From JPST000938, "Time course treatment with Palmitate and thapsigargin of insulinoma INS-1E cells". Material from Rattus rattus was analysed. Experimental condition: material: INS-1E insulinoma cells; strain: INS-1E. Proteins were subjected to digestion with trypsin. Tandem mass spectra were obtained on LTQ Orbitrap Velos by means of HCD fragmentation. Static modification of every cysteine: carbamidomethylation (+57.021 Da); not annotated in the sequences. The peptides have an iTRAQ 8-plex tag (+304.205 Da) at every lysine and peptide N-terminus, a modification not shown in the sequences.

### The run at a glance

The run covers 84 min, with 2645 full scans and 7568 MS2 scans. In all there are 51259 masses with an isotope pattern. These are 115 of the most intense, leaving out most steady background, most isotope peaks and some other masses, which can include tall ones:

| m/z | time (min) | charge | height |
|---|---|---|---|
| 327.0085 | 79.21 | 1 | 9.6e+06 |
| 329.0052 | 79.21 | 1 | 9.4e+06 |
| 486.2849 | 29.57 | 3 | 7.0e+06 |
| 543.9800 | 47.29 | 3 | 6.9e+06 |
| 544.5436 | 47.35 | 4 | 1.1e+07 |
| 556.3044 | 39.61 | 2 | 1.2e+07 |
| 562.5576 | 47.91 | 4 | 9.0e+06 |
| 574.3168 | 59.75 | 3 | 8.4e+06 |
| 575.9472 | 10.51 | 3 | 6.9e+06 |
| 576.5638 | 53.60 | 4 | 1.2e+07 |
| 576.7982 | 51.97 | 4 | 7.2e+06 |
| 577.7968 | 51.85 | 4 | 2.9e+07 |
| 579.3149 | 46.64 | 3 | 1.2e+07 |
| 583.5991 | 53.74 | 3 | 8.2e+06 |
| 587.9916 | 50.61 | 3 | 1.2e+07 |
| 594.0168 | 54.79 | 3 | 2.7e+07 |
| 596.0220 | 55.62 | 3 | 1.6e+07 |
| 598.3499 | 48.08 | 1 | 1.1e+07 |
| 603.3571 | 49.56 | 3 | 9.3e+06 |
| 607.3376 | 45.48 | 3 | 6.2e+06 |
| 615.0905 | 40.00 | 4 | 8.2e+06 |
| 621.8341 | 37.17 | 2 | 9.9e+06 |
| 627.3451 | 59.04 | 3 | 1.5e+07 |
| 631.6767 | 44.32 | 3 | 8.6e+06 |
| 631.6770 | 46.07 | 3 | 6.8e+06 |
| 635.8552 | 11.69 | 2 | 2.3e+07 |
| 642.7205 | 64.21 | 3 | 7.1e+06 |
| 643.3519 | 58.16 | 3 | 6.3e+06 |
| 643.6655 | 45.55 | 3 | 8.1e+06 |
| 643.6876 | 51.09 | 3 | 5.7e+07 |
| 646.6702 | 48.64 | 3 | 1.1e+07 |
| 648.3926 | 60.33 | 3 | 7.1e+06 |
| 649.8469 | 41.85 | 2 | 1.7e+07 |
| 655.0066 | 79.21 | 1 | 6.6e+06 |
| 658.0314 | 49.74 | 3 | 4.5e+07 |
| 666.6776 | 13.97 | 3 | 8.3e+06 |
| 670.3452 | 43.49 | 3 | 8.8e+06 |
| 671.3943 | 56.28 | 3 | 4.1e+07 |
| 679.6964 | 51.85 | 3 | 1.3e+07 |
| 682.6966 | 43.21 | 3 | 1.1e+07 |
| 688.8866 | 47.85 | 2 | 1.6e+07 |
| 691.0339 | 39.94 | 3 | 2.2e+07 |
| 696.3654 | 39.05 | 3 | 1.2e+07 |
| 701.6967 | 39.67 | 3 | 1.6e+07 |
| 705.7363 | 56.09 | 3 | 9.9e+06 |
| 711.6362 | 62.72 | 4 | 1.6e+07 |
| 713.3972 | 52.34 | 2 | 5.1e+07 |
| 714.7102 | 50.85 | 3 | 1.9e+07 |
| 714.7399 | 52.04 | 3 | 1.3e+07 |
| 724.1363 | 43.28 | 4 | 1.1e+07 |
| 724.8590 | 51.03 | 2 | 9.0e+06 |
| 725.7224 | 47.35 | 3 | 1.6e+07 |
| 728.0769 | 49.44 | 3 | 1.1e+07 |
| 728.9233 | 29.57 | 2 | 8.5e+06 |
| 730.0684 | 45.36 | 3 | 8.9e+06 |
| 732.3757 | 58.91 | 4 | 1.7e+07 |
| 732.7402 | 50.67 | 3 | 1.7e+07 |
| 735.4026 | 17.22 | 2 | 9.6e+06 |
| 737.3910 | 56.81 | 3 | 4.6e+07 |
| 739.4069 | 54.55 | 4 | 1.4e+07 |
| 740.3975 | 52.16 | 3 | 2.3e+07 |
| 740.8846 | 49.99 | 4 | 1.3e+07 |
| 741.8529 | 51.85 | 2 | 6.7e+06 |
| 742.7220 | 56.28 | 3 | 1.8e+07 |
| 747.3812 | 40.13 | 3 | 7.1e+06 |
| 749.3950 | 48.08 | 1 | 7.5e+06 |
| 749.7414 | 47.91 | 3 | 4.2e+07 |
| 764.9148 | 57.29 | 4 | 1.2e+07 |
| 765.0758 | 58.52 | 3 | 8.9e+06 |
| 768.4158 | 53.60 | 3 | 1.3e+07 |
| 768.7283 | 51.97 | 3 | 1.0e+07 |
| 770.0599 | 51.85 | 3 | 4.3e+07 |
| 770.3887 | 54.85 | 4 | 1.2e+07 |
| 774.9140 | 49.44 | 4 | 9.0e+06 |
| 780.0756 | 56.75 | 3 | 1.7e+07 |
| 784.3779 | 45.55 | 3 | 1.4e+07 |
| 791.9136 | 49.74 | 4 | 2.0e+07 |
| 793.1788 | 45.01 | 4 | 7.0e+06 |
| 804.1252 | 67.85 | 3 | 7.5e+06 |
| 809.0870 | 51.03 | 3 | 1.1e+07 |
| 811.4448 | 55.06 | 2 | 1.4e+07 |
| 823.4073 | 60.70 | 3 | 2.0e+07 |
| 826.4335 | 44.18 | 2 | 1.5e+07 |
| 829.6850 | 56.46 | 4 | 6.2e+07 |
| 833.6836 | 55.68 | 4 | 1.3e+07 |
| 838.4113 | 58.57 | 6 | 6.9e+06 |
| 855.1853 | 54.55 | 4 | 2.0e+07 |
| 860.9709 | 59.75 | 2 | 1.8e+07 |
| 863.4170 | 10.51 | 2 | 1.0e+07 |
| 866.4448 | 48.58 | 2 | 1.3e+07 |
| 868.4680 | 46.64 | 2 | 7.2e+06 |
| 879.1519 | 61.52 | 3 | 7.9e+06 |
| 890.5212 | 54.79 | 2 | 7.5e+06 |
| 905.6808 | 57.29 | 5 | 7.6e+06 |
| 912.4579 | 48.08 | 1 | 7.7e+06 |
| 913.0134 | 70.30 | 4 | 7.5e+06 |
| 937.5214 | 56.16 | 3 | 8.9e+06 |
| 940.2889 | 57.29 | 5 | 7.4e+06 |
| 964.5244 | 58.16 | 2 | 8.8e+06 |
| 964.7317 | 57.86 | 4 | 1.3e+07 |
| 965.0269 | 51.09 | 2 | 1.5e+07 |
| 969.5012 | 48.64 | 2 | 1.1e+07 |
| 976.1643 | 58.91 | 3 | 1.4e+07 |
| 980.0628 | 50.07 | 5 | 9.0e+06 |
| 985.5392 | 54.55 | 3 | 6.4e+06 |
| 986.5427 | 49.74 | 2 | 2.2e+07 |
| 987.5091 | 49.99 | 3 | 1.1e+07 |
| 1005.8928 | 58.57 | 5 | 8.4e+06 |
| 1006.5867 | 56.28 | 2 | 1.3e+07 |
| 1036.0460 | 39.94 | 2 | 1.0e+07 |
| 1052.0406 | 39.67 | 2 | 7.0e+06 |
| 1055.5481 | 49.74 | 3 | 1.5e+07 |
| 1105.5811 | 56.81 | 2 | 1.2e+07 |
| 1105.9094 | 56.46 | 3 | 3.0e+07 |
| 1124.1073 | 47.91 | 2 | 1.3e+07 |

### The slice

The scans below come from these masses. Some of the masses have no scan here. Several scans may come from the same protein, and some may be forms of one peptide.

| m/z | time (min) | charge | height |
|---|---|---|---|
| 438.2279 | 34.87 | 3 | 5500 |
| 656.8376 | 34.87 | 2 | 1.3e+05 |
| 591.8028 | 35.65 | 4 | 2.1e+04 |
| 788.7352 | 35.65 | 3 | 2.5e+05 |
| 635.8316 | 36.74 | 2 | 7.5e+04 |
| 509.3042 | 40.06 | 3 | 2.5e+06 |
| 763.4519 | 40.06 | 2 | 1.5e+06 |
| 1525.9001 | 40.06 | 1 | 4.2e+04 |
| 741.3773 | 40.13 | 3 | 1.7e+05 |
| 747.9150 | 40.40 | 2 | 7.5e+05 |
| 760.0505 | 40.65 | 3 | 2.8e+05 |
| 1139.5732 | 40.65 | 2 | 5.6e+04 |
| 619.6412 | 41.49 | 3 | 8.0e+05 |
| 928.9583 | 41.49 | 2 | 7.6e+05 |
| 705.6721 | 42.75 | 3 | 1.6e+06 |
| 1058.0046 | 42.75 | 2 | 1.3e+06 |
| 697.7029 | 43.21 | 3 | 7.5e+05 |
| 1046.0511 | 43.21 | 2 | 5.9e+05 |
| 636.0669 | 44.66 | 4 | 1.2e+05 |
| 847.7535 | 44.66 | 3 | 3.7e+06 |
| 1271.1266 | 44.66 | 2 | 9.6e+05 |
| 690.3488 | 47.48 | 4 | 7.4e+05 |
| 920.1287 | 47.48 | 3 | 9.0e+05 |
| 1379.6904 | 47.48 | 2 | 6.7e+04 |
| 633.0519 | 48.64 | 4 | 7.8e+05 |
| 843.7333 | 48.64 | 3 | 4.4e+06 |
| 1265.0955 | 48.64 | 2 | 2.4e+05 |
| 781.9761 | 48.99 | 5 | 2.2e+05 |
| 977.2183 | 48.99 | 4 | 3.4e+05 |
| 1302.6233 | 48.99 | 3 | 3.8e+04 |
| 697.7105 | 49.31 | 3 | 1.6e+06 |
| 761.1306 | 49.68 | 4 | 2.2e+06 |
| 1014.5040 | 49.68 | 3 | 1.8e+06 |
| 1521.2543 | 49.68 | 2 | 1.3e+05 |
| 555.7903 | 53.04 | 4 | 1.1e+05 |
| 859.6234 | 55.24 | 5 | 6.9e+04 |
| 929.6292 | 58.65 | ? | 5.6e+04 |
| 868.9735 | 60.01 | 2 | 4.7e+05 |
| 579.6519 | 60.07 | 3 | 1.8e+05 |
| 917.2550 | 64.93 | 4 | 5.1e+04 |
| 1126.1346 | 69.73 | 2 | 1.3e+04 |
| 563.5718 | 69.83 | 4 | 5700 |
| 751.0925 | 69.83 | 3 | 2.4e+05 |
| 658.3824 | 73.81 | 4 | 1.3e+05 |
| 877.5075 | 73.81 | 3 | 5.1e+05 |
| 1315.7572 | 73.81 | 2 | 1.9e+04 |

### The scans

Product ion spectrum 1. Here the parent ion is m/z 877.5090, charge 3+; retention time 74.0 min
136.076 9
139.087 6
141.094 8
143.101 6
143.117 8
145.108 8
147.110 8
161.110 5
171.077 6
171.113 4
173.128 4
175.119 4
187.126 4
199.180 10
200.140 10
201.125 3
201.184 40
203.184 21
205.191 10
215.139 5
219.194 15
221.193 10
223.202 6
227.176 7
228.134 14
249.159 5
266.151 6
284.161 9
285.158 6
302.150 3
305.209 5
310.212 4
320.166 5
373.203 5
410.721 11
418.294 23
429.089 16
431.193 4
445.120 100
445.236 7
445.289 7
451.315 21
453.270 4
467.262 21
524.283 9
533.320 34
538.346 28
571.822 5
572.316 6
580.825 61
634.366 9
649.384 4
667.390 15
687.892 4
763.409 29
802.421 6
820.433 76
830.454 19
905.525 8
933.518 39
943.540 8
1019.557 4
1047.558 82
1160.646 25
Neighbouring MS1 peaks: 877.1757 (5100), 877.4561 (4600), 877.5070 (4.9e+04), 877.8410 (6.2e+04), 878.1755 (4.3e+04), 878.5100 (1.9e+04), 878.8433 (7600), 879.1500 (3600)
Identified fragments:
136.076,Y immonium
143.117,int(GI-CO)
171.113,int(GI)
173.128,int(SL-CO)
199.180,int(LL-CO)
200.140,int(IN-CO)
201.125,int(SL)
215.139,int(LT)
227.176,int(LL)
228.134,int(IN)
285.158,int(GIN)
305.209,whole tag
418.294,b1
451.315,y1
533.320,b2
538.346,y2
634.366,b3
649.384,y3-H2O
667.390,y3
763.409,b4
802.421,b5-H2O
820.433,b5
830.454,y4
905.525,a6
933.518,b6
943.540,y5
1019.557,a7
1047.558,b7
1160.646,b8
Sequence: LDTEGINLLTSLLLYESK
Confidence: 99%
Other possibilities: none in contention
From: Cyclin-dependent kinase 18 (Cdk18, O35832, Rattus norvegicus)

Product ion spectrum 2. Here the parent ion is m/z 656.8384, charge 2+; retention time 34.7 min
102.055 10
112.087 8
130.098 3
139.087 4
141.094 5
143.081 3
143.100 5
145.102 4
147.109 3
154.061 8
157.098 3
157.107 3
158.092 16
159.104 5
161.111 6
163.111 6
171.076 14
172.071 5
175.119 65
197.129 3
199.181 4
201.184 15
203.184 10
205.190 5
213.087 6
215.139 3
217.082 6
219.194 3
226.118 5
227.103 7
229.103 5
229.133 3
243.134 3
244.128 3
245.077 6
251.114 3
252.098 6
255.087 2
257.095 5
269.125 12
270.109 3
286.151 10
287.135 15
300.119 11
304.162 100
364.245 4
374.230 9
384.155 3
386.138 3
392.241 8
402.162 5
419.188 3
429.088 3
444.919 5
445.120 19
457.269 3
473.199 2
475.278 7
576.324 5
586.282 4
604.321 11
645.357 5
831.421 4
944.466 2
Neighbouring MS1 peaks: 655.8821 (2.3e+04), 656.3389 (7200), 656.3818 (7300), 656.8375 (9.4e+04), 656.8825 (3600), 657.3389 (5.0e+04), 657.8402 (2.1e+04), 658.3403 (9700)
Identified fragments:
102.055,E immonium
112.087,R-NH3 immonium
157.107,y1-H2O
158.092,y1-NH3
175.119,y1
215.139,int(EL-CO)
217.082,int(DE-CO)
243.134,int(EL)
245.077,int(DE)
286.151,y2-H2O
287.135,y2-NH3
304.162,y2
392.241,b1
402.162,y3-NH3
419.188,y3
475.278,b2-CH4SO
604.321,b3-CH4SO
645.357,y5
Sequence: SM[Oxidation]ELLDER
Confidence: 99%
Other possibilities: none in contention
From: P-type phospholipid transporter (Abca1, A0A8I5ZLK5, Rattus norvegicus)

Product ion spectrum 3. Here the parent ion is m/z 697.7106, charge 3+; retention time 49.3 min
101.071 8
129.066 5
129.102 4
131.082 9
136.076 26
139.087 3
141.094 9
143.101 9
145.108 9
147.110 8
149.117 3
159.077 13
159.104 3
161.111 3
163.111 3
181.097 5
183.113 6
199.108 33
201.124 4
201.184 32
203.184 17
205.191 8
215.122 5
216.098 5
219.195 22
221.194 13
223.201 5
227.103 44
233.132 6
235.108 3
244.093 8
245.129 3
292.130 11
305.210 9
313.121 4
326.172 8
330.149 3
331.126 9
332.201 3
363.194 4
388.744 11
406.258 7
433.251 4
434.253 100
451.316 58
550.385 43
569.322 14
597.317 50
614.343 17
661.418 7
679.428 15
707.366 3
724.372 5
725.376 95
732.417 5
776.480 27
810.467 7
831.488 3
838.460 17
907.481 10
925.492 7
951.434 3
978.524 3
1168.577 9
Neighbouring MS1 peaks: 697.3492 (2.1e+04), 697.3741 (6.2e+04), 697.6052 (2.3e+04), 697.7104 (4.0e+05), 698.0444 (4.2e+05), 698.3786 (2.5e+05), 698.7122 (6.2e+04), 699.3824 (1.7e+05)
Identified fragments:
101.071,Q immonium
129.066,int(AG)
131.082,int(SA-CO)
136.076,Y immonium
159.077,int(SA)
183.113,int(IS-H2O)
199.108,int(PE-CO)
201.124,int(IS)
216.098,int(SAG)
227.103,int(PE)
244.093,int(AGD)
245.129,int(FP)
292.130,int(YQ)
305.210,whole tag
326.172,int(PEV)
331.126,int(SAGD)
388.744,y4²⁺
406.258,a1
434.253,b1
451.316,y1
550.385,y2
569.322,a2
597.317,b2
661.418,y3-H2O
679.428,y3
707.366,b3-H2O
725.376,b3
776.480,y4
810.467,a4
838.460,b4
907.481,b5-H2O
925.492,b5
978.524,b6-H2O
1168.577,b8
Sequence: EYQISAGDFPEVK
Confidence: 99%
Other possibilities: none in contention
From: a variant or close relative of EH domain-containing protein 3 (Ehd3, Q8R491, Rattus norvegicus)

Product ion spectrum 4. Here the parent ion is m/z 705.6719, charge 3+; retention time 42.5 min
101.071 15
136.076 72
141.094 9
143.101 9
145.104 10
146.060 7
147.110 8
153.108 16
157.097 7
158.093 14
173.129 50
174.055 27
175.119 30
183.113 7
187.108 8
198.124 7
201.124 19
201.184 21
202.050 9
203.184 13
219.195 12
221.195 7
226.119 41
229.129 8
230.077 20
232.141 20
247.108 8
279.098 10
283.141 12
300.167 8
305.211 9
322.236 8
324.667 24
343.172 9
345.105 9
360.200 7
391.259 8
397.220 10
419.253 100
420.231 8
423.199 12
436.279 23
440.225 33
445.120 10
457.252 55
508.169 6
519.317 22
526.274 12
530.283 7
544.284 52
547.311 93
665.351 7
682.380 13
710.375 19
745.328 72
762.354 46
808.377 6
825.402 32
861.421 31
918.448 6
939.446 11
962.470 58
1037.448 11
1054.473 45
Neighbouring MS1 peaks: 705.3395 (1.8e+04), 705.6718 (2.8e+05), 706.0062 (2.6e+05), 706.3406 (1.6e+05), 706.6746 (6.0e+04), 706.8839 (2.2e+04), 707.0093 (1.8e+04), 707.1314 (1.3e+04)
Identified fragments:
101.071,Q immonium
136.076,Y immonium
158.093,y1-NH3
173.129,int(VT-CO)
175.119,y1
183.113,int(VT-H2O)
198.124,int(PQ-CO)
201.124,int(VT)
226.119,int(PQ)
229.129,y4²⁺
230.077,int(DN)
232.141,y2
279.098,int(YD)
283.141,int(PQG)
305.211,whole tag
343.172,y3-NH3
345.105,int(DND)
360.200,y3
391.259,a1
419.253,b1
440.225,y4-NH3
457.252,y4
508.169,int(YDND)
519.317,a2
526.274,y5-H2O
530.283,b2-NH3
544.284,y5
547.311,b2
682.380,a3
710.375,b3
745.328,y6-NH3
762.354,y6
808.377,b4-NH3
825.402,b4
861.421,y7
939.446,b5
962.470,y8
1037.448,b6-NH3
1054.473,b6
Sequence: NQYDNDVTVW[Dioxidation]SPQGR
Confidence: 90%
Other possibilities: none in contention
From: Proteasome subunit alpha type-1 (Psma1, P18420, Rattus norvegicus)

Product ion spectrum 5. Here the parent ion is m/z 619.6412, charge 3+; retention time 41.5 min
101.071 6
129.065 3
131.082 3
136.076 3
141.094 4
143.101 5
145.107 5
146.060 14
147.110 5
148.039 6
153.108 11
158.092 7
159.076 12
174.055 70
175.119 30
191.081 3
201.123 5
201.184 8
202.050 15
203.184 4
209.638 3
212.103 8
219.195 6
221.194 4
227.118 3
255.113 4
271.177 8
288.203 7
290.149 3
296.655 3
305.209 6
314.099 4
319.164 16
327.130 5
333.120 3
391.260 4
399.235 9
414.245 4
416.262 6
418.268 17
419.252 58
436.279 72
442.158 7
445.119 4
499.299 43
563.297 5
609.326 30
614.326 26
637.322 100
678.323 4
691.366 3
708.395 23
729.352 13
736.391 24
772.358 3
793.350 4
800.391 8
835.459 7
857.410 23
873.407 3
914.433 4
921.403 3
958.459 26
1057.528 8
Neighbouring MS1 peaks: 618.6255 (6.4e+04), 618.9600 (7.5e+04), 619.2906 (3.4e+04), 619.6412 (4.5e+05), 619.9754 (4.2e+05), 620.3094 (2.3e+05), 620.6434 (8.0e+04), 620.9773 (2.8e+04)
Identified fragments:
101.071,Q immonium
158.092,y1-NH3
175.119,y1
271.177,y2-NH3
288.203,y2
305.209,whole tag
391.260,a1
399.235,y3-NH3
416.262,y3
419.252,b1
499.299,y4-CH4SO
563.297,y4
609.326,a2
614.326,y5-CH4SO
637.322,b2
678.323,y5
708.395,a3
729.352,y6-CH4SO
736.391,b3
793.350,y6
800.391,y7-CH4SO
835.459,b4
857.410,y8-CH4SO
921.403,y8
958.459,y9-CH4SO
1057.528,y10-CH4SO
Sequence: NW[Dioxidation]VVTGADDM[Oxidation]QIR
Confidence: 90%
Other possibilities: none in contention
From: Coatomer subunit beta' (Copb2, O35142, Rattus norvegicus)

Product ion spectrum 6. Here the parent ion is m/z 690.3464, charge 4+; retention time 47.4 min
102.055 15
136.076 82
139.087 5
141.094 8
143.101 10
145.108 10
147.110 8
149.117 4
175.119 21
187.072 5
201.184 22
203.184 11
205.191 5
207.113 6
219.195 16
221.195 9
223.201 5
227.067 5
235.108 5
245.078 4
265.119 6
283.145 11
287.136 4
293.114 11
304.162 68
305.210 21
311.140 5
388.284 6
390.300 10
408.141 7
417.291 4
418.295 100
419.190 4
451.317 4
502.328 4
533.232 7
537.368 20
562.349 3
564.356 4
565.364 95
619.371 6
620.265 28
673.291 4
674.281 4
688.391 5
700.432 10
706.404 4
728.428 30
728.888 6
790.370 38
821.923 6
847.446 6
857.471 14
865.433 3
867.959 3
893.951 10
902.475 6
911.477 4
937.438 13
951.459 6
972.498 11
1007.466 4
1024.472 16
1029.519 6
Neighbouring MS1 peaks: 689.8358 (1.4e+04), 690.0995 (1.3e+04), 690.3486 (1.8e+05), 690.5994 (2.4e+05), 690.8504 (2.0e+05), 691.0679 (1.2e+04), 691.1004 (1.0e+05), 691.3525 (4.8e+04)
Identified fragments:
102.055,E immonium
136.076,Y immonium
175.119,y1
187.072,int(GE)
207.113,int(SF-CO)
227.067,int(ED-H2O)
235.108,int(SF)
245.078,int(ED)
265.119,int(YE-CO)
283.145,int(FY-CO)
287.136,y2-NH3
293.114,int(YE)
304.162,y2
305.210,whole tag
311.140,int(FY)
390.300,a1
408.141,int(YED)
418.295,b1
419.190,y3
533.232,y4
537.368,a2
562.349,int(EK)
565.364,b2
619.371,int(GEK)
620.265,y5
673.291,y6-H2O
674.281,y6-NH3
700.432,a3
706.404,int(SGEK)
728.428,b3
728.888,y10²⁺
790.370,y7
821.923,y12²⁺
857.471,b4
865.433,y13²⁺
867.959,b10²⁺
893.951,y14²⁺
902.475,b11-H2O²⁺
911.477,b11²⁺
937.438,y8
951.459,y15²⁺
972.498,b5
1024.472,y9
1029.519,b6
Sequence: LFYEDGSGEKSFVASNDER
Confidence: 99%
Other possibilities: none in contention
From: Plexin-B2 (Plxnb2, A6K7K6, Rattus norvegicus)

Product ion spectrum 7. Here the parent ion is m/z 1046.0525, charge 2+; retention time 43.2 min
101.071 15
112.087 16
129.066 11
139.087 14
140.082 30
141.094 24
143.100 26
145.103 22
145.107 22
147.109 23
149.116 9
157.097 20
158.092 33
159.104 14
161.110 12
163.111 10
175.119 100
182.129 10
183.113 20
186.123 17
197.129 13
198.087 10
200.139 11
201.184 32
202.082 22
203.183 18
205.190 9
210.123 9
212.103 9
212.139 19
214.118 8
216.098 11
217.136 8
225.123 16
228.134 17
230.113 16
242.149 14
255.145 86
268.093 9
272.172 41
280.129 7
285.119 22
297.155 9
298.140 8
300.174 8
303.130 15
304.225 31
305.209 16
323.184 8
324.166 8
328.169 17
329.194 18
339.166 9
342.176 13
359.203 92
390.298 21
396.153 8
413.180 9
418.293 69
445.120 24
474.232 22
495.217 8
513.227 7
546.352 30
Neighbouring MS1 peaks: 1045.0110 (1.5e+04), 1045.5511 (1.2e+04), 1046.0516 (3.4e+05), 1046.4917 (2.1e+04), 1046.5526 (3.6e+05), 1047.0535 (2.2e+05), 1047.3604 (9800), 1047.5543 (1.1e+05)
Identified fragments:
101.071,Q immonium
112.087,R-NH3 immonium
158.092,y1-NH3
175.119,y1
255.145,y2-NH3
272.172,y2
285.119,int(SNT-H2O)
303.130,int(SNT)
305.209,whole tag
342.176,y3-NH3
359.203,y3
390.298,a1
418.293,b1
474.232,y4
546.352,b2
Sequence: IQVSNTQINVTDDSPR
Confidence: 90%
Other possibilities: none in contention
From: Similar to CG31653-PA, isoform CRA_a (Bltp3b, A6IFS5, Rattus norvegicus)

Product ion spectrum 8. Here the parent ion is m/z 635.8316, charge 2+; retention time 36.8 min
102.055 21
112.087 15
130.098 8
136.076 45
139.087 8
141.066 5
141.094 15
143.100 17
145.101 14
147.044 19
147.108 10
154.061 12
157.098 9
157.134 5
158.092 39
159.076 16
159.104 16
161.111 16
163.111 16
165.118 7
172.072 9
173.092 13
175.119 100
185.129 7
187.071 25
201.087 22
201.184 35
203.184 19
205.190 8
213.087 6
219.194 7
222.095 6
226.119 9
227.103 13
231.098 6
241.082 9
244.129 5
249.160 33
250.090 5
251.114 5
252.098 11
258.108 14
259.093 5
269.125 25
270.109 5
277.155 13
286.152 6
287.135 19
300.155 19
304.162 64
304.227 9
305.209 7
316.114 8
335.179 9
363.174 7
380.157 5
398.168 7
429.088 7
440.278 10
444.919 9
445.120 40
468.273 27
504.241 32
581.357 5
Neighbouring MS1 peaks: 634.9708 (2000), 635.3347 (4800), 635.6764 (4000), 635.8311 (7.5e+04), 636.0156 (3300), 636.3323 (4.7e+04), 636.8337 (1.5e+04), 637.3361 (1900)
Identified fragments:
102.055,E immonium
112.087,R-NH3 immonium
136.076,Y immonium
158.092,y1-NH3
175.119,y1
258.108,int(ADA)
286.152,y2-H2O
287.135,y2-NH3
300.155,int(LAD)
304.162,y2
305.209,whole tag
316.114,int(DAE)
440.278,a1
468.273,b1
504.241,y4
581.357,b2
Sequence: YLADAEER
Confidence: 99%
Other possibilities: none in contention
From: ubiquitinyl hydrolase 1 (Otud7b, A0A0G2K5N0, Rattus norvegicus)

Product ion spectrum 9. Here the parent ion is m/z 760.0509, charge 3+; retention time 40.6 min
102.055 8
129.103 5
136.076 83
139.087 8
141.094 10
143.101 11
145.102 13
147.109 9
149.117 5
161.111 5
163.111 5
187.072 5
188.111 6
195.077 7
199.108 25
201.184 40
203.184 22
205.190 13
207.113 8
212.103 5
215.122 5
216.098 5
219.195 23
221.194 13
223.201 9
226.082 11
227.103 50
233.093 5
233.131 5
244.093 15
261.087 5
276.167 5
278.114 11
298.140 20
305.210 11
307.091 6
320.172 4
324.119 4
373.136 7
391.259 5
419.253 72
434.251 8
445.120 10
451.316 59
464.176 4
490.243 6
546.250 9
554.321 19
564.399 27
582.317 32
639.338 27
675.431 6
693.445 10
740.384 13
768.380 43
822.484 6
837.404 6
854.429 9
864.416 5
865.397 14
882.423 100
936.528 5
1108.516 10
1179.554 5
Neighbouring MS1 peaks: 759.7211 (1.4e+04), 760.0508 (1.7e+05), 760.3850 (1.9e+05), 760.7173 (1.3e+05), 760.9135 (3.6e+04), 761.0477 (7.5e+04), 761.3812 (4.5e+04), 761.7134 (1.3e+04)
Identified fragments:
102.055,E immonium
136.076,Y immonium
187.072,int(GE)
199.108,int(PE-CO)
212.103,int(NP)
216.098,int(EN-CO)
226.082,int(EN-H2O)
227.103,int(PE)
244.093,int(EN)
278.114,int(YN)
298.140,int(PEA)
305.210,whole tag
373.136,int(NEE)
391.259,a1
419.253,b1
451.316,y1
464.176,int(YGEN)
554.321,a2
564.399,y2
582.317,b2
639.338,b3
675.431,y3-H2O
693.445,y3
740.384,a4
768.380,b4
822.484,y4
854.429,a5
864.416,b5-H2O
865.397,b5-NH3
882.423,b5
936.528,y5
1108.516,b7
1179.554,b8
Sequence: NYGENPEAYNEELK
Confidence: 99%
Other possibilities: none in contention
From: Tyrosine-protein phosphatase non-receptor type 23 (Ptpn23, F1M951, Rattus norvegicus)

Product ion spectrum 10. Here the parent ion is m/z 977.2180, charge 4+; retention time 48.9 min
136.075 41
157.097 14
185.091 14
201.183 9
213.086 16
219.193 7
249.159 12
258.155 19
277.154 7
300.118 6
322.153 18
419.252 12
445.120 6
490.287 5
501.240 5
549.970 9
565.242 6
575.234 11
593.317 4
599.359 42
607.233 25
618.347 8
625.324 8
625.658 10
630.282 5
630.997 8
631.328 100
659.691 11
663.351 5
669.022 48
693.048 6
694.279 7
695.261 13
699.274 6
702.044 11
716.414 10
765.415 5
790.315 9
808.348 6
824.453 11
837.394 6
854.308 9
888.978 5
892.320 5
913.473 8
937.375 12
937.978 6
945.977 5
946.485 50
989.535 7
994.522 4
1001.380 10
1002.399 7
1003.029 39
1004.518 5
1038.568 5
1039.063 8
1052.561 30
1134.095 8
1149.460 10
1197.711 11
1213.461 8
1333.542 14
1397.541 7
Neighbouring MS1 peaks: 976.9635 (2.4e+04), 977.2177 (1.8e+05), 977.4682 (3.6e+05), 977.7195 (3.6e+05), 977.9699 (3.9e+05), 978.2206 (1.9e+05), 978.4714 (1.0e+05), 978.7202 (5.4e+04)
Identified fragments:
136.075,Y immonium
157.097,int(PS-CO)
185.091,int(PS)
213.086,int(PD)
249.159,int(YL-CO)
258.155,y2-CH4SO
277.154,int(YL)
300.118,int(SPD)
322.153,y2
419.252,b1
490.287,b2
501.240,y4-CH4SO
549.970,b9³⁺
565.242,y4
575.234,y9-CH4SO²⁺
599.359,b5²⁺
607.233,y9²⁺
618.347,b3
630.282,y5-CH4SO
631.328,b11³⁺
669.022,b12³⁺
694.279,y5
695.261,int(PHTDED)
699.274,y11²⁺
702.044,b13³⁺
716.414,b7²⁺
765.415,b4
790.315,y6-CH4SO
824.453,b9²⁺
854.308,y6
888.978,b10²⁺
937.375,y7-CH4SO
937.978,b11-NH3²⁺
946.485,b11²⁺
994.522,b12-NH3²⁺
1001.380,y7
1002.399,y7 isotope
1003.029,b12²⁺
1052.561,b13²⁺
1134.095,b14²⁺
1149.460,y9-CH4SO
1197.711,b5
1213.461,y9
1333.542,y11-CH4SO
1397.541,y11
Sequence: NAQFKPHTDEDLVYLEPSPDFCEQDM[Oxidation]R
Confidence: 99%
Other possibilities: none in contention
From: Protein Wnt-4 (Wnt4, Q9QXQ5, Rattus norvegicus)

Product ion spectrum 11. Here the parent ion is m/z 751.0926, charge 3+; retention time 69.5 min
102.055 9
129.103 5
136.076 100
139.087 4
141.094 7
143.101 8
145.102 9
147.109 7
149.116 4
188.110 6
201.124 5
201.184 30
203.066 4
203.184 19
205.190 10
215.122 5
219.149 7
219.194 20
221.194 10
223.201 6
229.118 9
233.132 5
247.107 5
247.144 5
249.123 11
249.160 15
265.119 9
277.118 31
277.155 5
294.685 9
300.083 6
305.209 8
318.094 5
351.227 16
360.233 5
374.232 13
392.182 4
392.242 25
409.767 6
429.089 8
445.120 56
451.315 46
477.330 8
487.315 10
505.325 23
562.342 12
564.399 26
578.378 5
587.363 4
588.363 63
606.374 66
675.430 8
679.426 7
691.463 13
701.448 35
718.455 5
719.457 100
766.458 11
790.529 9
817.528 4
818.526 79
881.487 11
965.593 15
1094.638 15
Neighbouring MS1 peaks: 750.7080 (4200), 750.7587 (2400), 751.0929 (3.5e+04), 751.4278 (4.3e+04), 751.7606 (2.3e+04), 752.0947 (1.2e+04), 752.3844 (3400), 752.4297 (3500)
Identified fragments:
102.055,E immonium
136.076,Y immonium
201.124,int(LD-CO)
203.066,int(DS)
219.149,int(VF-CO)
229.118,int(LD)
247.144,int(VF)
249.123,int(FE-CO)
249.160,int(YL-CO)
277.118,int(FE)
277.155,int(YL)
300.083,int(DSD-H2O)
305.209,whole tag
318.094,int(DSD)
360.233,int(LVF)
392.182,int(YLD)
392.242,b1
451.315,y1
477.330,a2
487.315,b2-H2O
505.325,b2
564.399,y2
578.378,a3
588.363,b3-H2O
606.374,b3
679.426,y3
691.463,a4
701.448,b4-H2O
719.457,b4
766.458,y4
790.529,a5
818.526,b5
881.487,y5
965.593,b6
1094.638,b7
Sequence: SLTLVFEYLDSDLK
Confidence: 99%
Other possibilities: none in contention
From: Cyclin-dependent kinase 18 (Cdk18, O35832, Rattus norvegicus)

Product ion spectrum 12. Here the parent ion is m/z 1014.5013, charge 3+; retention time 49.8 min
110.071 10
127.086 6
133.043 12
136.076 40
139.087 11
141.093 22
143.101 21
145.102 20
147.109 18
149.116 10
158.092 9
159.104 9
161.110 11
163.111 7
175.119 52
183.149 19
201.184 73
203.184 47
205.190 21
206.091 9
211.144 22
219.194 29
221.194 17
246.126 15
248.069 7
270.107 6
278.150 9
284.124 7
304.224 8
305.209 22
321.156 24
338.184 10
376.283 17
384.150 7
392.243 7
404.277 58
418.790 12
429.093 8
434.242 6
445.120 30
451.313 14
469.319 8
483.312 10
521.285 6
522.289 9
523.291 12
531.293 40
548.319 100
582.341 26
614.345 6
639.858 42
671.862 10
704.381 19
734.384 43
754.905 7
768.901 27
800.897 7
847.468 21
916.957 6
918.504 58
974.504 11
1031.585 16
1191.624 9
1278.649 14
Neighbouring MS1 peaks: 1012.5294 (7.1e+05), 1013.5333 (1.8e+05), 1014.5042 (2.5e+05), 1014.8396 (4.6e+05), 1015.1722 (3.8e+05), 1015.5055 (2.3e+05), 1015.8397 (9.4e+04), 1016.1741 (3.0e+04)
Identified fragments:
133.043,C(cam) immonium
136.076,Y immonium
158.092,y1-NH3
175.119,y1
183.149,int(PL-CO)
211.144,int(PL)
248.069,int(SC)
284.124,int(GEP)
305.209,whole tag
321.156,y2-NH3
338.184,y2
376.283,a1
404.277,b1
418.790,b2²⁺
434.242,y3-NH3
483.312,b3²⁺
531.293,y4-NH3
548.319,y4
614.345,b5²⁺
671.862,b6²⁺
734.384,y6
800.897,b8²⁺
847.468,y7
916.957,b10-H2O²⁺
918.504,y8
1031.585,y9
1191.624,y10
1278.649,y11
Sequence: VKEM[Oxidation]DDEEYSCIALGEPLYR
Confidence: 99%
Other possibilities: none in contention
From: PRKCA-binding protein (Pick1, Q9EP80, Rattus norvegicus)

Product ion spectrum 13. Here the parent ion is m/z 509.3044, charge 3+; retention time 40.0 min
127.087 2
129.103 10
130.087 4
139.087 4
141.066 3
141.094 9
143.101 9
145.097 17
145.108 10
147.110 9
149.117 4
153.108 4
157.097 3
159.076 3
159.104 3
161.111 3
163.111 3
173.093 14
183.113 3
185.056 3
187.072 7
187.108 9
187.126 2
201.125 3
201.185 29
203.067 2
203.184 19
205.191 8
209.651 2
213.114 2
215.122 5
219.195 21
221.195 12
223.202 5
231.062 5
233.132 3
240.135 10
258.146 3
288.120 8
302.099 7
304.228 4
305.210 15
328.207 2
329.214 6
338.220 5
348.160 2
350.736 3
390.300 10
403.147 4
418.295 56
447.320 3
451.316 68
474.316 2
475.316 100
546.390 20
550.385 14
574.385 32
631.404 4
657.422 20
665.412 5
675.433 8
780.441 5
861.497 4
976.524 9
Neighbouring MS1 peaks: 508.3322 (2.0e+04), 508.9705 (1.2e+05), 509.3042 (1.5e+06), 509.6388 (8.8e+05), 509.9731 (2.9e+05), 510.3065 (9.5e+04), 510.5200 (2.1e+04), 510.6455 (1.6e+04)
Identified fragments:
129.103,int(GV-CO)
145.097,int(TA-CO)
157.097,int(GV)
159.076,int(AD-CO)
173.093,int(TA)
183.113,int(VT-H2O)
187.072,int(AD)
201.125,int(VT)
203.067,int(DD-CO)
231.062,int(DD)
240.135,int(GVT-H2O)
258.146,int(GVT)
288.120,int(TAD)
302.099,int(ADD)
305.210,whole tag
390.300,a1
403.147,int(TADD)
418.295,b1
447.320,a2
451.316,y1
475.316,b2
546.390,a3
550.385,y2
574.385,b3
657.422,b4-H2O
665.412,y3
675.433,b4
780.441,y4
861.497,b6
976.524,b7
Sequence: LGVTADDVK
Confidence: 99%
Other possibilities: none in contention
From: Malate dehydrogenase, cytoplasmic (Mdh1, O88989, Rattus norvegicus)

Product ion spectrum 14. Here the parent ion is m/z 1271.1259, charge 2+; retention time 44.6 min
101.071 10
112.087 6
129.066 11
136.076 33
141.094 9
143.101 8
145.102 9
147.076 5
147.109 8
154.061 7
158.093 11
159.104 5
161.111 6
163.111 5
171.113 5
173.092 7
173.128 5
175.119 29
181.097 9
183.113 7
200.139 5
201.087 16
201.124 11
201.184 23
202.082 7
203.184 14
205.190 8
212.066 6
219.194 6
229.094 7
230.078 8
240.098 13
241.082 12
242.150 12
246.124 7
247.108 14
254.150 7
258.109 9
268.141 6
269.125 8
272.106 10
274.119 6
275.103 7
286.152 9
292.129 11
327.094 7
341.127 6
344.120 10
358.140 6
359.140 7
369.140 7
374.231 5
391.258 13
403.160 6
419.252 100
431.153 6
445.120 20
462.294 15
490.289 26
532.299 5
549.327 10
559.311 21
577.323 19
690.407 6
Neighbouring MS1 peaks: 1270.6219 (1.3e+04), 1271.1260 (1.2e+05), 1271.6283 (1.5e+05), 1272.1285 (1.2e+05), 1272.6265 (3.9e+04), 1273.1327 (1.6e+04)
Identified fragments:
101.071,Q immonium
112.087,R-NH3 immonium
136.076,Y immonium
158.093,y1-NH3
175.119,y1
286.152,y2-NH3
344.120,int(NND)
391.258,a1
403.160,int(SSNN)
419.252,b1
431.153,int(SNND)
462.294,a2
490.289,b2
549.327,a3
559.311,b3-H2O
577.323,b3
690.407,b4
Sequence: NASLASSNNDLQVAEEQYQR
Confidence: 90%
Other possibilities: none in contention
From: Golgin A3 (Golga3, D3ZLD5, Rattus norvegicus)

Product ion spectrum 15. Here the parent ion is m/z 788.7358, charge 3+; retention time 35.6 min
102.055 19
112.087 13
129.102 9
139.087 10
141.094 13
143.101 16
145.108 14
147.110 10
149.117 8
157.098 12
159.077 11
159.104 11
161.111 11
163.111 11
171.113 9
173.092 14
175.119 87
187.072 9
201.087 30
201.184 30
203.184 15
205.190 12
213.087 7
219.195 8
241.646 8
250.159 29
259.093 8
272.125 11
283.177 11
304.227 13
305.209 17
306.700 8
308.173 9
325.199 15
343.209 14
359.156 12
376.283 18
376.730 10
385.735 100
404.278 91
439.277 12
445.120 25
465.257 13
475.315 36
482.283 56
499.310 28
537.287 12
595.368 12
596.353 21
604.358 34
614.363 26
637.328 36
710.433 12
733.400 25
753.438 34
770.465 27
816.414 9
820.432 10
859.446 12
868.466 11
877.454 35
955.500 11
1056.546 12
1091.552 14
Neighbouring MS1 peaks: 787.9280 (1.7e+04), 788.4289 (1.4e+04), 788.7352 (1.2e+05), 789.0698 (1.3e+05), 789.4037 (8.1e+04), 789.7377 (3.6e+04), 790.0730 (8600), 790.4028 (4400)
Identified fragments:
102.055,E immonium
112.087,R-NH3 immonium
129.102,int(GV-CO)
157.098,int(GV)
159.077,int(GT)
173.092,int(AE-CO)
175.119,y1
187.072,int(DA)
201.087,int(AE)
241.646,y4-NH3²⁺
250.159,y4²⁺
259.093,int(EE)
272.125,int(GVD)
305.209,whole tag
306.700,y5²⁺
325.199,int(PAR)
359.156,int(SGVD)
376.283,a1
376.730,y7-H2O²⁺
385.735,y7²⁺
404.278,b1
475.315,b2
482.283,y4-NH3
499.310,y4
537.287,y10²⁺
595.368,y5-NH3
604.358,b3
637.328,y12²⁺
733.400,b4
753.438,y7-NH3
770.465,y7
816.414,y16²⁺
820.432,b5
859.446,b6-H2O
868.466,y8-NH3
877.454,b6
955.500,y9-NH3
1056.546,y10-NH3
1091.552,b8
Sequence: VAEESGVDAETSDGTLPARR
Confidence: 99%
Other possibilities: none in contention
From: P-type phospholipid transporter (Abca1, A0A8I5ZLK5, Rattus norvegicus)

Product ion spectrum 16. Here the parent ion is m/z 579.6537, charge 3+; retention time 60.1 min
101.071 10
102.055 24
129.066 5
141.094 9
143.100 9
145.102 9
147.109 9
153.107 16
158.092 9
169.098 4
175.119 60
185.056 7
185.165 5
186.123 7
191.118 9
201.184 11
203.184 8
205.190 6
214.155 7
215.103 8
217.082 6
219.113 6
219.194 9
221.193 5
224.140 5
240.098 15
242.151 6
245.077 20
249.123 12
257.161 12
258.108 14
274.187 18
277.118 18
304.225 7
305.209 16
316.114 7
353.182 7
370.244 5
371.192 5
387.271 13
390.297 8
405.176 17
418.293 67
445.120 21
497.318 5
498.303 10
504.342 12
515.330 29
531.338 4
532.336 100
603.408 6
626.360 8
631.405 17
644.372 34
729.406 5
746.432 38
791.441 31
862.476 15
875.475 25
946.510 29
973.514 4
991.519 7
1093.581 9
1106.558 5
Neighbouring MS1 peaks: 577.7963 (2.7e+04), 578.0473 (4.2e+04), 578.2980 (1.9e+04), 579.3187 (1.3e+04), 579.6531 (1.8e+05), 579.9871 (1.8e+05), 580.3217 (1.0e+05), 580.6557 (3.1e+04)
Identified fragments:
101.071,Q immonium
102.055,E immonium
158.092,y1-NH3
175.119,y1
191.118,int(AF-CO)
214.155,int(QL-CO)
215.103,int(VD)
217.082,int(DE-CO)
219.113,int(AF)
240.098,int(EQ-H2O)
242.151,int(QL)
245.077,int(DE)
249.123,int(FE-CO)
257.161,y2-NH3
258.108,int(EQ)
274.187,y2
277.118,int(FE)
305.209,whole tag
316.114,int(DEA)
353.182,int(EQL-H2O)
370.244,y3-NH3
371.192,int(EQL)
387.271,y3
390.297,a1
405.176,int(FEQ)
418.293,b1
497.318,y4-H2O
498.303,y4-NH3
504.342,a2
515.330,y4
532.336,b2
603.408,a3
626.360,y5-H2O
631.405,b3
644.372,y5
729.406,b4-NH3
746.432,b4
791.441,y6
862.476,y7
875.475,b5
946.510,b6
973.514,y8-H2O
991.519,y8
1093.581,b7
Sequence: LNVDEAFEQLVR
Confidence: 99%
Other possibilities: none in contention
From: Ras-related protein R-Ras (Rras, D3Z8L7, Rattus norvegicus)

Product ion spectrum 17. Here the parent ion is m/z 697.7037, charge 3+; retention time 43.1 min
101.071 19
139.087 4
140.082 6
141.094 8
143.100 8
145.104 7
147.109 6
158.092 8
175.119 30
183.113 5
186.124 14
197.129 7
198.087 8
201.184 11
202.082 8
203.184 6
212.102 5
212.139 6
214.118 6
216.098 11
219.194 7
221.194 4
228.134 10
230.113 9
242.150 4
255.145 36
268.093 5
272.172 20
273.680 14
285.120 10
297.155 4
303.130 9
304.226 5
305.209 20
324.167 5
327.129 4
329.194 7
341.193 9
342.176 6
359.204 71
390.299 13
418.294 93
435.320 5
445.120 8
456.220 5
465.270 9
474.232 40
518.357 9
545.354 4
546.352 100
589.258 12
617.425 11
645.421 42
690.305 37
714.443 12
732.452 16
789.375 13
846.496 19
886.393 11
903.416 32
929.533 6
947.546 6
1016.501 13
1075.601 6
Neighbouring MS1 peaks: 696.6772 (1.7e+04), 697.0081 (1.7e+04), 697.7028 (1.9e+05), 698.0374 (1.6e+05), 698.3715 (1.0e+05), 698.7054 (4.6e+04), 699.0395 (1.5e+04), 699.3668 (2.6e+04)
Same neutral mass as scan 7, in a different charge state and at about the same time. Recurring here: that scan's b1, b2, y1, y2, y3 and y4.
Identified fragments:
101.071,Q immonium
158.092,y1-NH3
175.119,y1
186.124,int(NV-CO)
198.087,int(NT-H2O)
202.082,int(SN)
212.102,int(TQ-H2O)
214.118,int(NV)
216.098,int(NT)
228.134,int(QV)
230.113,int(TQ)
242.150,int(QI)
255.145,y2-NH3
272.172,y2
285.120,int(SNT-H2O)
303.130,int(SNT)
305.209,whole tag
341.193,y3-H2O
342.176,y3-NH3
359.204,y3
390.299,a1
418.294,b1
456.220,y4-H2O
474.232,y4
518.357,a2
546.352,b2
589.258,y5
617.425,a3
645.421,b3
690.305,y6
714.443,b4-H2O
732.452,b4
789.375,y7
846.496,b5
886.393,y8-NH3
903.416,y8
929.533,b6-H2O
947.546,b6
1016.501,y9
1075.601,b7
Sequence: IQVSNTQINVTDDSPR
Confidence: 99%
Other possibilities: none in contention
From: Similar to CG31653-PA, isoform CRA_a (Bltp3b, A6IFS5, Rattus norvegicus)

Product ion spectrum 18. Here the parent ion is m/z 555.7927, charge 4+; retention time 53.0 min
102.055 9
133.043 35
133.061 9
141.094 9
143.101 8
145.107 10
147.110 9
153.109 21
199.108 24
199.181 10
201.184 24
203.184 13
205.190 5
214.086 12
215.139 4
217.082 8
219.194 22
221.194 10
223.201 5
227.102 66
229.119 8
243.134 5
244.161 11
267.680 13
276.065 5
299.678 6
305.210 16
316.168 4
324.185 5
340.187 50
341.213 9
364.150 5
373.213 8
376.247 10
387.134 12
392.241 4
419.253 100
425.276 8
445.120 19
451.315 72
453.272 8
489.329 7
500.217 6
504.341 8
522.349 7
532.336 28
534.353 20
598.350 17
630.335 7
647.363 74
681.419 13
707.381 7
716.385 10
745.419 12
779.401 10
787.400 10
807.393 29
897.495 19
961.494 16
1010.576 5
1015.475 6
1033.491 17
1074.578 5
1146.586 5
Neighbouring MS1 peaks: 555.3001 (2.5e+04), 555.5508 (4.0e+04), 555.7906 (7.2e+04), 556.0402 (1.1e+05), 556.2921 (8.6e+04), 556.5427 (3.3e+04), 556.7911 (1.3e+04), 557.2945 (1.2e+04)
Identified fragments:
102.055,E immonium
133.043,C(cam) immonium
199.108,int(PE-CO)
215.139,int(EL-CO)
217.082,int(SE)
227.102,int(PE)
229.119,int(LD)
243.134,int(EL)
267.680,y2-CH4SO²⁺
276.065,int(DC)
299.678,y2²⁺
305.210,whole tag
340.187,int(PEL)
341.213,y3-CH4SO²⁺
364.150,int(SEF)
373.213,y3²⁺
387.134,int(CPE)
419.253,b1
451.315,y1
453.272,int(PELI)
500.217,int(CPEL)
504.341,a2
532.336,b2
534.353,y2-CH4SO
598.350,y2
630.335,b3-NH3
647.363,b3
681.419,y3-CH4SO
707.381,y9²⁺
745.419,y3
779.401,a4
787.400,y10²⁺
807.393,b4
897.495,y5-CH4SO
961.494,y5
1010.576,y6-CH4SO
1015.475,b6-H2O
1033.491,b6
1074.578,y6
1146.586,b7
Sequence: NLDCPELISEFM[Oxidation]K
Confidence: 99%
Other possibilities: none in contention
From: Cbx5 protein (Cbx5, B2RYU7, Rattus norvegicus)

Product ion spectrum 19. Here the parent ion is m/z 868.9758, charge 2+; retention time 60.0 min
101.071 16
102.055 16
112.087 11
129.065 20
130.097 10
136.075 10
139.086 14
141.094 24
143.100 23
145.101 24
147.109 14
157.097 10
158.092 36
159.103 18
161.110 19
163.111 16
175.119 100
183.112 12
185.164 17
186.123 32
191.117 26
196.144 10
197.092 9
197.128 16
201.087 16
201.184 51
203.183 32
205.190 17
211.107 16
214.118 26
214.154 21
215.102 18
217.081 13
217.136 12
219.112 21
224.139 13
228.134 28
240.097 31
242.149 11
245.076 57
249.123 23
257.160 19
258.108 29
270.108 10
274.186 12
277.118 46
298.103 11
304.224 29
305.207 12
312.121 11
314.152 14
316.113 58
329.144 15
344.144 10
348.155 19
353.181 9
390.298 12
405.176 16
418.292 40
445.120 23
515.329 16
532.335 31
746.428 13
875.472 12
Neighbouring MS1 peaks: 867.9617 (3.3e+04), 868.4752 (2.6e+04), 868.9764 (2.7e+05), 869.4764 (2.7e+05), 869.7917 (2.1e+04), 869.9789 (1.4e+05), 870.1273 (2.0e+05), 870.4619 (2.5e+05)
Same neutral mass as scan 16, at another charge and at about the same time. Recurring here: scan 16's b1, b2, b4, b5, y1, y2 and y4.
Identified fragments:
101.071,Q immonium
102.055,E immonium
112.087,R-NH3 immonium
158.092,y1-NH3
175.119,y1
257.160,y2-NH3
274.186,y2
298.103,int(DEA-H2O)
305.207,whole tag
316.113,int(DEA)
329.144,int(NVD)
344.144,int(VDE)
348.155,int(EAF)
390.298,a1
405.176,int(FEQ)
418.292,b1
515.329,y4
532.335,b2
746.428,b4
875.472,b5
Sequence: LNVDEAFEQLVR
Confidence: 99%
Other possibilities: none in contention
From: Ras-related protein R-Ras (Rras, D3Z8L7, Rattus norvegicus)

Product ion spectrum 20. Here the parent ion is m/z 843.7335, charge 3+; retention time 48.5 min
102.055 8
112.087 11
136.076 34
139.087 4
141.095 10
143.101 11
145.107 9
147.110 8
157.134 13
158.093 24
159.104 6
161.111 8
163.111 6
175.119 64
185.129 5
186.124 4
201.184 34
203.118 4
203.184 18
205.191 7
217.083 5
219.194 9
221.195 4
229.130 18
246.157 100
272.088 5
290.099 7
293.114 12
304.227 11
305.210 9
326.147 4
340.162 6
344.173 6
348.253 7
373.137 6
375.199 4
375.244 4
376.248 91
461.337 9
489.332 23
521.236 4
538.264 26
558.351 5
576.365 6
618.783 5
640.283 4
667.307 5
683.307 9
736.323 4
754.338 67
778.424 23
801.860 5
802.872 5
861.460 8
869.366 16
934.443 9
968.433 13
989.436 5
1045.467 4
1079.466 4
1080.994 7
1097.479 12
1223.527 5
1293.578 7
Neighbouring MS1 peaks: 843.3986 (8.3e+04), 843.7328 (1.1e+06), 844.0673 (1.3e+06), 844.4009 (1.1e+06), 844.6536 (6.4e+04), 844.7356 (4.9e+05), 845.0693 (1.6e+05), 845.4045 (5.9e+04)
Identified fragments:
102.055,E immonium
112.087,R-NH3 immonium
136.076,Y immonium
158.093,y1-NH3
175.119,y1
217.083,int(SE)
229.130,y2-NH3
246.157,y2
272.088,int(SSD-H2O)
290.099,int(SSD)
293.114,int(EY)
305.210,whole tag
348.253,a1
375.199,y3
376.248,b1
461.337,a2
489.332,b2
521.236,y4-NH3
538.264,y4
558.351,b3-H2O
576.365,b3
618.783,y10-NH3²⁺
667.307,y5
736.323,y6-H2O
754.338,y6
778.424,b5
802.872,y13²⁺
861.460,b6-CH4SO
869.366,y7
968.433,y8
1079.466,y9-H2O
1097.479,y9
1293.578,y11-NH3
Sequence: AISSDM[Oxidation]FFGREVDSEYEAR
Confidence: 99%
Other possibilities: none in contention
From: ADP-ribosylation factor GTPase-activating protein 2 (Arfgap2, Q3MID3, Rattus norvegicus)

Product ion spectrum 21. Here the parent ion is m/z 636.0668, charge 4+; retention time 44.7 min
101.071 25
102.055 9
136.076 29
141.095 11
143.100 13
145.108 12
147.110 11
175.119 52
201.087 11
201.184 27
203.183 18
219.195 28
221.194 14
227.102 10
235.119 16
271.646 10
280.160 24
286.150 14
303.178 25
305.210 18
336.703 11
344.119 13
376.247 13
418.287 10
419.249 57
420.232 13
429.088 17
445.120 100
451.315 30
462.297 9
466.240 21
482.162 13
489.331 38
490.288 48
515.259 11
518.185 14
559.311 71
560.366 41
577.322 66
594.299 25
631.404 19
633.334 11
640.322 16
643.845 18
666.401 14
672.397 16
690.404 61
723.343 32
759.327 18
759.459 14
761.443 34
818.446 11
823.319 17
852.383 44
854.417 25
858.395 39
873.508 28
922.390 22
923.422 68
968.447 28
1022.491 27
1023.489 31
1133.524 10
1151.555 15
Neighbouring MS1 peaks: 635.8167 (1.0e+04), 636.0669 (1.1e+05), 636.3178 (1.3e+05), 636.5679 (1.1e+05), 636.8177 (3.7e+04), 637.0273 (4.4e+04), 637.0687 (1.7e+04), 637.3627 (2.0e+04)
Same neutral mass as scan 14, at another charge and at about the same time. Shared peaks include scan 14's b1, b2, b3, b4 and y1.
Identified fragments:
101.071,Q immonium
102.055,E immonium
136.076,Y immonium
175.119,y1
201.087,int(AE)
286.150,y2-NH3
303.178,y2
305.210,whole tag
344.119,int(NND)
419.249,b1
462.297,a2
466.240,y3
490.288,b2
559.311,b3-H2O
577.322,b3
594.299,y4
672.397,b4-H2O
690.404,b4
723.343,y5
761.443,b5
852.383,y6
923.422,y7
1022.491,y8
1023.489,y8 isotope
1133.524,y9-NH3
Sequence: NASLASSNNDLQVAEEQYQR
Confidence: 99%
Other possibilities: none in contention
From: Golgin A3 (Golga3, D3ZLD5, Rattus norvegicus)
Probably co-isolated: ALAAQNIVEDM[Oxidation]EQR [z=3] - b2 489.331, b3 560.366, b4 631.404, b5 759.459, y6 823.319, b6 873.508, y7 922.390

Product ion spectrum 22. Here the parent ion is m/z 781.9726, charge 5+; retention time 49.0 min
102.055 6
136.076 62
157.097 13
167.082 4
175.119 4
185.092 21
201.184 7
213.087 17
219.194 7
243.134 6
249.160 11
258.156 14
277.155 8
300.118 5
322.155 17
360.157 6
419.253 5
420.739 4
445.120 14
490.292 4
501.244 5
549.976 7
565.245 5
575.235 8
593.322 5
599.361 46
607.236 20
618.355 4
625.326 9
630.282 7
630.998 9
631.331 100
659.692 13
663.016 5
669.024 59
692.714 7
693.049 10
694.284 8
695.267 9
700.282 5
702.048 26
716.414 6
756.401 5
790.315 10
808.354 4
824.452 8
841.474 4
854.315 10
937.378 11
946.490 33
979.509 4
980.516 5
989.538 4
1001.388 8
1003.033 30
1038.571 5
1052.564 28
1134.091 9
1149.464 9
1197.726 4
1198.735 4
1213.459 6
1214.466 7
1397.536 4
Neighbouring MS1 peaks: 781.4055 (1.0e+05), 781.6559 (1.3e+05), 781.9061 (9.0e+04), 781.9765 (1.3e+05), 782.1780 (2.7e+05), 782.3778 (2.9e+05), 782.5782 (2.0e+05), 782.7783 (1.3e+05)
Same neutral mass as scan 10, in a different charge state and at about the same time. Recurring here: that scan's y2, y4, y5, y6, y7, y9, y9²⁺ and y11.
Identified fragments:
102.055,E immonium
136.076,Y immonium
157.097,int(PS-CO)
167.082,int(PS-H2O)
175.119,y1
185.092,int(PS)
213.087,int(PD)
243.134,int(LE)
249.160,int(YL-CO)
258.156,y2-CH4SO
277.155,int(YL)
300.118,int(SPD)
322.155,y2
360.157,int(PDF)
419.253,b1
490.292,b2
501.244,y4-CH4SO
549.976,b9³⁺
565.245,y4
575.235,y9-CH4SO²⁺
599.361,b5²⁺
607.236,y9²⁺
618.355,b3
630.282,y5-CH4SO
631.331,b11³⁺
669.024,b12³⁺
694.284,y5
695.267,int(PHTDED)
702.048,b13³⁺
716.414,b7²⁺
756.401,b14³⁺
790.315,y6-CH4SO
824.452,b9²⁺
854.315,y6
937.378,y7-CH4SO
946.490,b11²⁺
1001.388,y7
1003.033,b12²⁺
1052.564,b13²⁺
1134.091,b14²⁺
1149.464,y9-CH4SO
1197.726,b5
1198.735,b5 isotope
1213.459,y9
1214.466,y9 isotope
1397.536,y11
Sequence: NAQFKPHTDEDLVYLEPSPDFCEQDM[Oxidation]R
Confidence: 99%
Other possibilities: none in contention
From: Protein Wnt-4 (Wnt4, Q9QXQ5, Rattus norvegicus)

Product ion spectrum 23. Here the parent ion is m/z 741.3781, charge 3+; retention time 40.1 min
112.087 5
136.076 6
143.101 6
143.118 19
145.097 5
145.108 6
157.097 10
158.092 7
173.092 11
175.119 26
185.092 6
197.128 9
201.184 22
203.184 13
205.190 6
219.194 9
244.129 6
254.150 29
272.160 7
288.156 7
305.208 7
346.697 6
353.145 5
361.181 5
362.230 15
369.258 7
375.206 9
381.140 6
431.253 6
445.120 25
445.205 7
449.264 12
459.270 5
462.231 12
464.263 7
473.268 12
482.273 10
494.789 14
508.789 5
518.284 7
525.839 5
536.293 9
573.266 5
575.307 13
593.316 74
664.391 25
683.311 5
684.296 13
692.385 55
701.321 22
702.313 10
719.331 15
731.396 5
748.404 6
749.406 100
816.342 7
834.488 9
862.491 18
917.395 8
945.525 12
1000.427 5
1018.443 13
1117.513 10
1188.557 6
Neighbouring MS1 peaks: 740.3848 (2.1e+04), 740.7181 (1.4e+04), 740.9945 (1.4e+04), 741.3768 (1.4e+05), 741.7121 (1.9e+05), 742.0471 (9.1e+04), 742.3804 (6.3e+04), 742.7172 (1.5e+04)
Identified fragments:
112.087,R-NH3 immonium
145.097,int(TA-CO)
157.097,int(GV)
158.092,y1-NH3
173.092,int(TA)
175.119,y1
244.129,int(SGV)
254.150,int(GLT-H2O)
272.160,int(GLT)
305.208,whole tag
361.181,y3
362.230,b1
431.253,b2-H2O
445.205,y4-NH3
449.264,b2
462.231,y4
518.284,b3-H2O
536.293,b3
573.266,y5
575.307,b4-H2O
593.316,b4
664.391,a5
683.311,y6-H2O
684.296,y6-NH3
692.385,b5
701.321,y6
702.313,y6 isotope
731.396,b6-H2O
749.406,b6
816.342,y7
834.488,a7
862.491,b7
917.395,y8
945.525,b8-H2O
1000.427,y9-H2O
1018.443,y9
1117.513,y10
1188.557,y11
Sequence: GSSGVGLTAAVTTDQE[Dehydrated]TGER
Confidence: 60%
Other possibilities: GSSGVGLTAAVTTD[Dehydrated]QETGER [20%]; GSSGVGLTAAVTT[Dehydrated]DQETGER [5%]
The peaks do not settle the modification site.
From: DNA replication licensing factor MCM3 (Mcm3, D3ZFP4, Rattus norvegicus)

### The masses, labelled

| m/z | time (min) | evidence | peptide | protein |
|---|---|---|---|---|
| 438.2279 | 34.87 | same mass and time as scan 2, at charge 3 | SM[Oxidation]ELLDER | Abca1 |
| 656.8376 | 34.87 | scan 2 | SM[Oxidation]ELLDER | Abca1 |
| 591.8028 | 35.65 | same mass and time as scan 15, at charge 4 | VAEESGVDAETSDGTLPARR | Abca1 |
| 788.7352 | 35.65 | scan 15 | VAEESGVDAETSDGTLPARR | Abca1 |
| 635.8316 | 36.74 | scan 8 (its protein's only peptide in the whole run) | YLADAEER | Otud7b (rests on one peptide) |
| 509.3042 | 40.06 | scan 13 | LGVTADDVK | Mdh1 |
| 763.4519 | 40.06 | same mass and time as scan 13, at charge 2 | LGVTADDVK | Mdh1 |
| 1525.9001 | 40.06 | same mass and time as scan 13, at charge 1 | LGVTADDVK | Mdh1 |
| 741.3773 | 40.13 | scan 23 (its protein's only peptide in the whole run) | GSSGVGLTAAVTTDQE[Dehydrated]TGER (site uncertain) | Mcm3 (rests on one peptide) |
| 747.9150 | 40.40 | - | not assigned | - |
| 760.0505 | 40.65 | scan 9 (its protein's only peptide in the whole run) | NYGENPEAYNEELK | Ptpn23 (rests on one peptide) |
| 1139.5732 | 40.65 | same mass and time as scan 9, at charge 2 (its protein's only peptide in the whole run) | NYGENPEAYNEELK | Ptpn23 (rests on one peptide) |
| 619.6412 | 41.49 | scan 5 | NW[Dioxidation]VVTGADDM[Oxidation]QIR | Copb2 |
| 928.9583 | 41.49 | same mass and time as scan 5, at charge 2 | NW[Dioxidation]VVTGADDM[Oxidation]QIR | Copb2 |
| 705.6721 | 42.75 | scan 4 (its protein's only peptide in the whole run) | NQYDNDVTVW[Dioxidation]SPQGR | Psma1 (rests on one peptide) |
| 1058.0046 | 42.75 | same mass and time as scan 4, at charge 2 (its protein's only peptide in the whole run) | NQYDNDVTVW[Dioxidation]SPQGR | Psma1 (rests on one peptide) |
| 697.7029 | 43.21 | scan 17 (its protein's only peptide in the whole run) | IQVSNTQINVTDDSPR | Bltp3b (rests on one peptide) |
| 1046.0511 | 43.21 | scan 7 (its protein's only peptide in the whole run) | IQVSNTQINVTDDSPR | Bltp3b (rests on one peptide) |
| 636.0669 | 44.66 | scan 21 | NASLASSNNDLQVAEEQYQR | Golga3 |
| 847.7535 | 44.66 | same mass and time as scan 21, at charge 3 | NASLASSNNDLQVAEEQYQR | Golga3 |
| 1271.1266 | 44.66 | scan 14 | NASLASSNNDLQVAEEQYQR | Golga3 |
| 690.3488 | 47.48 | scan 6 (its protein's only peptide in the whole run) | LFYEDGSGEKSFVASNDER | Plxnb2 (rests on one peptide) |
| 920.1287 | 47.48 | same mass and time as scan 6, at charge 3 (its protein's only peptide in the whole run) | LFYEDGSGEKSFVASNDER | Plxnb2 (rests on one peptide) |
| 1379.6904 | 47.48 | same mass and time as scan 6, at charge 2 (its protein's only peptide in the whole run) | LFYEDGSGEKSFVASNDER | Plxnb2 (rests on one peptide) |
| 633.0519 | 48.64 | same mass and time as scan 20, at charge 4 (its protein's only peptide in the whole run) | AISSDM[Oxidation]FFGREVDSEYEAR | Arfgap2 (rests on one peptide) |
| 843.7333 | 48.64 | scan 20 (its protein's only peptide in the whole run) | AISSDM[Oxidation]FFGREVDSEYEAR | Arfgap2 (rests on one peptide) |
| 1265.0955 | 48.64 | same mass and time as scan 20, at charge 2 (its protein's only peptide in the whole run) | AISSDM[Oxidation]FFGREVDSEYEAR | Arfgap2 (rests on one peptide) |
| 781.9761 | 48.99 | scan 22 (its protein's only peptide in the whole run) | NAQFKPHTDEDLVYLEPSPDFCEQDM[Oxidation]R | Wnt4 (rests on one peptide) |
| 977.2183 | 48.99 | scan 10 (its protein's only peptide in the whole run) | NAQFKPHTDEDLVYLEPSPDFCEQDM[Oxidation]R | Wnt4 (rests on one peptide) |
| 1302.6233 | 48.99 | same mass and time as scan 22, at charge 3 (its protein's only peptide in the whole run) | NAQFKPHTDEDLVYLEPSPDFCEQDM[Oxidation]R | Wnt4 (rests on one peptide) |
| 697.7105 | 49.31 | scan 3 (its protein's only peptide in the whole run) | EYQISAGDFPEVK | a variant or close relative of Ehd3 (rests on one peptide) |
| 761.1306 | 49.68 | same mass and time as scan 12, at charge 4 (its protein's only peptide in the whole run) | VKEM[Oxidation]DDEEYSCIALGEPLYR | Pick1 (rests on one peptide) |
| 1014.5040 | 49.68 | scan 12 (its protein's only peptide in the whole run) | VKEM[Oxidation]DDEEYSCIALGEPLYR | Pick1 (rests on one peptide) |
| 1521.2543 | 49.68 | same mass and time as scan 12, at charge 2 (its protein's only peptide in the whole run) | VKEM[Oxidation]DDEEYSCIALGEPLYR | Pick1 (rests on one peptide) |
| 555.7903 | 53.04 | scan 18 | NLDCPELISEFM[Oxidation]K | Cbx5 |
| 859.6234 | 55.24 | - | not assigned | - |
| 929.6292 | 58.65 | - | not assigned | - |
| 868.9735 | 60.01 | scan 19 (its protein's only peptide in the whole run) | LNVDEAFEQLVR | Rras (rests on one peptide) |
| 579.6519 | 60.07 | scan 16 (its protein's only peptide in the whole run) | LNVDEAFEQLVR | Rras (rests on one peptide) |
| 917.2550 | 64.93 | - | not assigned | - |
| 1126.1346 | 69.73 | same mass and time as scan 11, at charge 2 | SLTLVFEYLDSDLK | Cdk18 |
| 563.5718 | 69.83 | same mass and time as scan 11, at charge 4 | SLTLVFEYLDSDLK | Cdk18 |
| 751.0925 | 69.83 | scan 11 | SLTLVFEYLDSDLK | Cdk18 |
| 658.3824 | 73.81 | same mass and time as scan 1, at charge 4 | LDTEGINLLTSLLLYESK | Cdk18 |
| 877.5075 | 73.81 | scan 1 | LDTEGINLLTSLLLYESK | Cdk18 |
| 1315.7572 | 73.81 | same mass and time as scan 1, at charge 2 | LDTEGINLLTSLLLYESK | Cdk18 |

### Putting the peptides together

- Scans 1 and 11: 2 peptides of Cyclin-dependent kinase 18 (Cdk18, O35832, Rattus norvegicus). These scans cover residues 191-204 and 371-388 of its 451 residues.
- Scans 2 and 15: 2 peptides of P-type phospholipid transporter (Abca1, A0A8I5ZLK5, Rattus norvegicus). These scans cover residues 523-530 and 1253-1272 of its 2263 residues.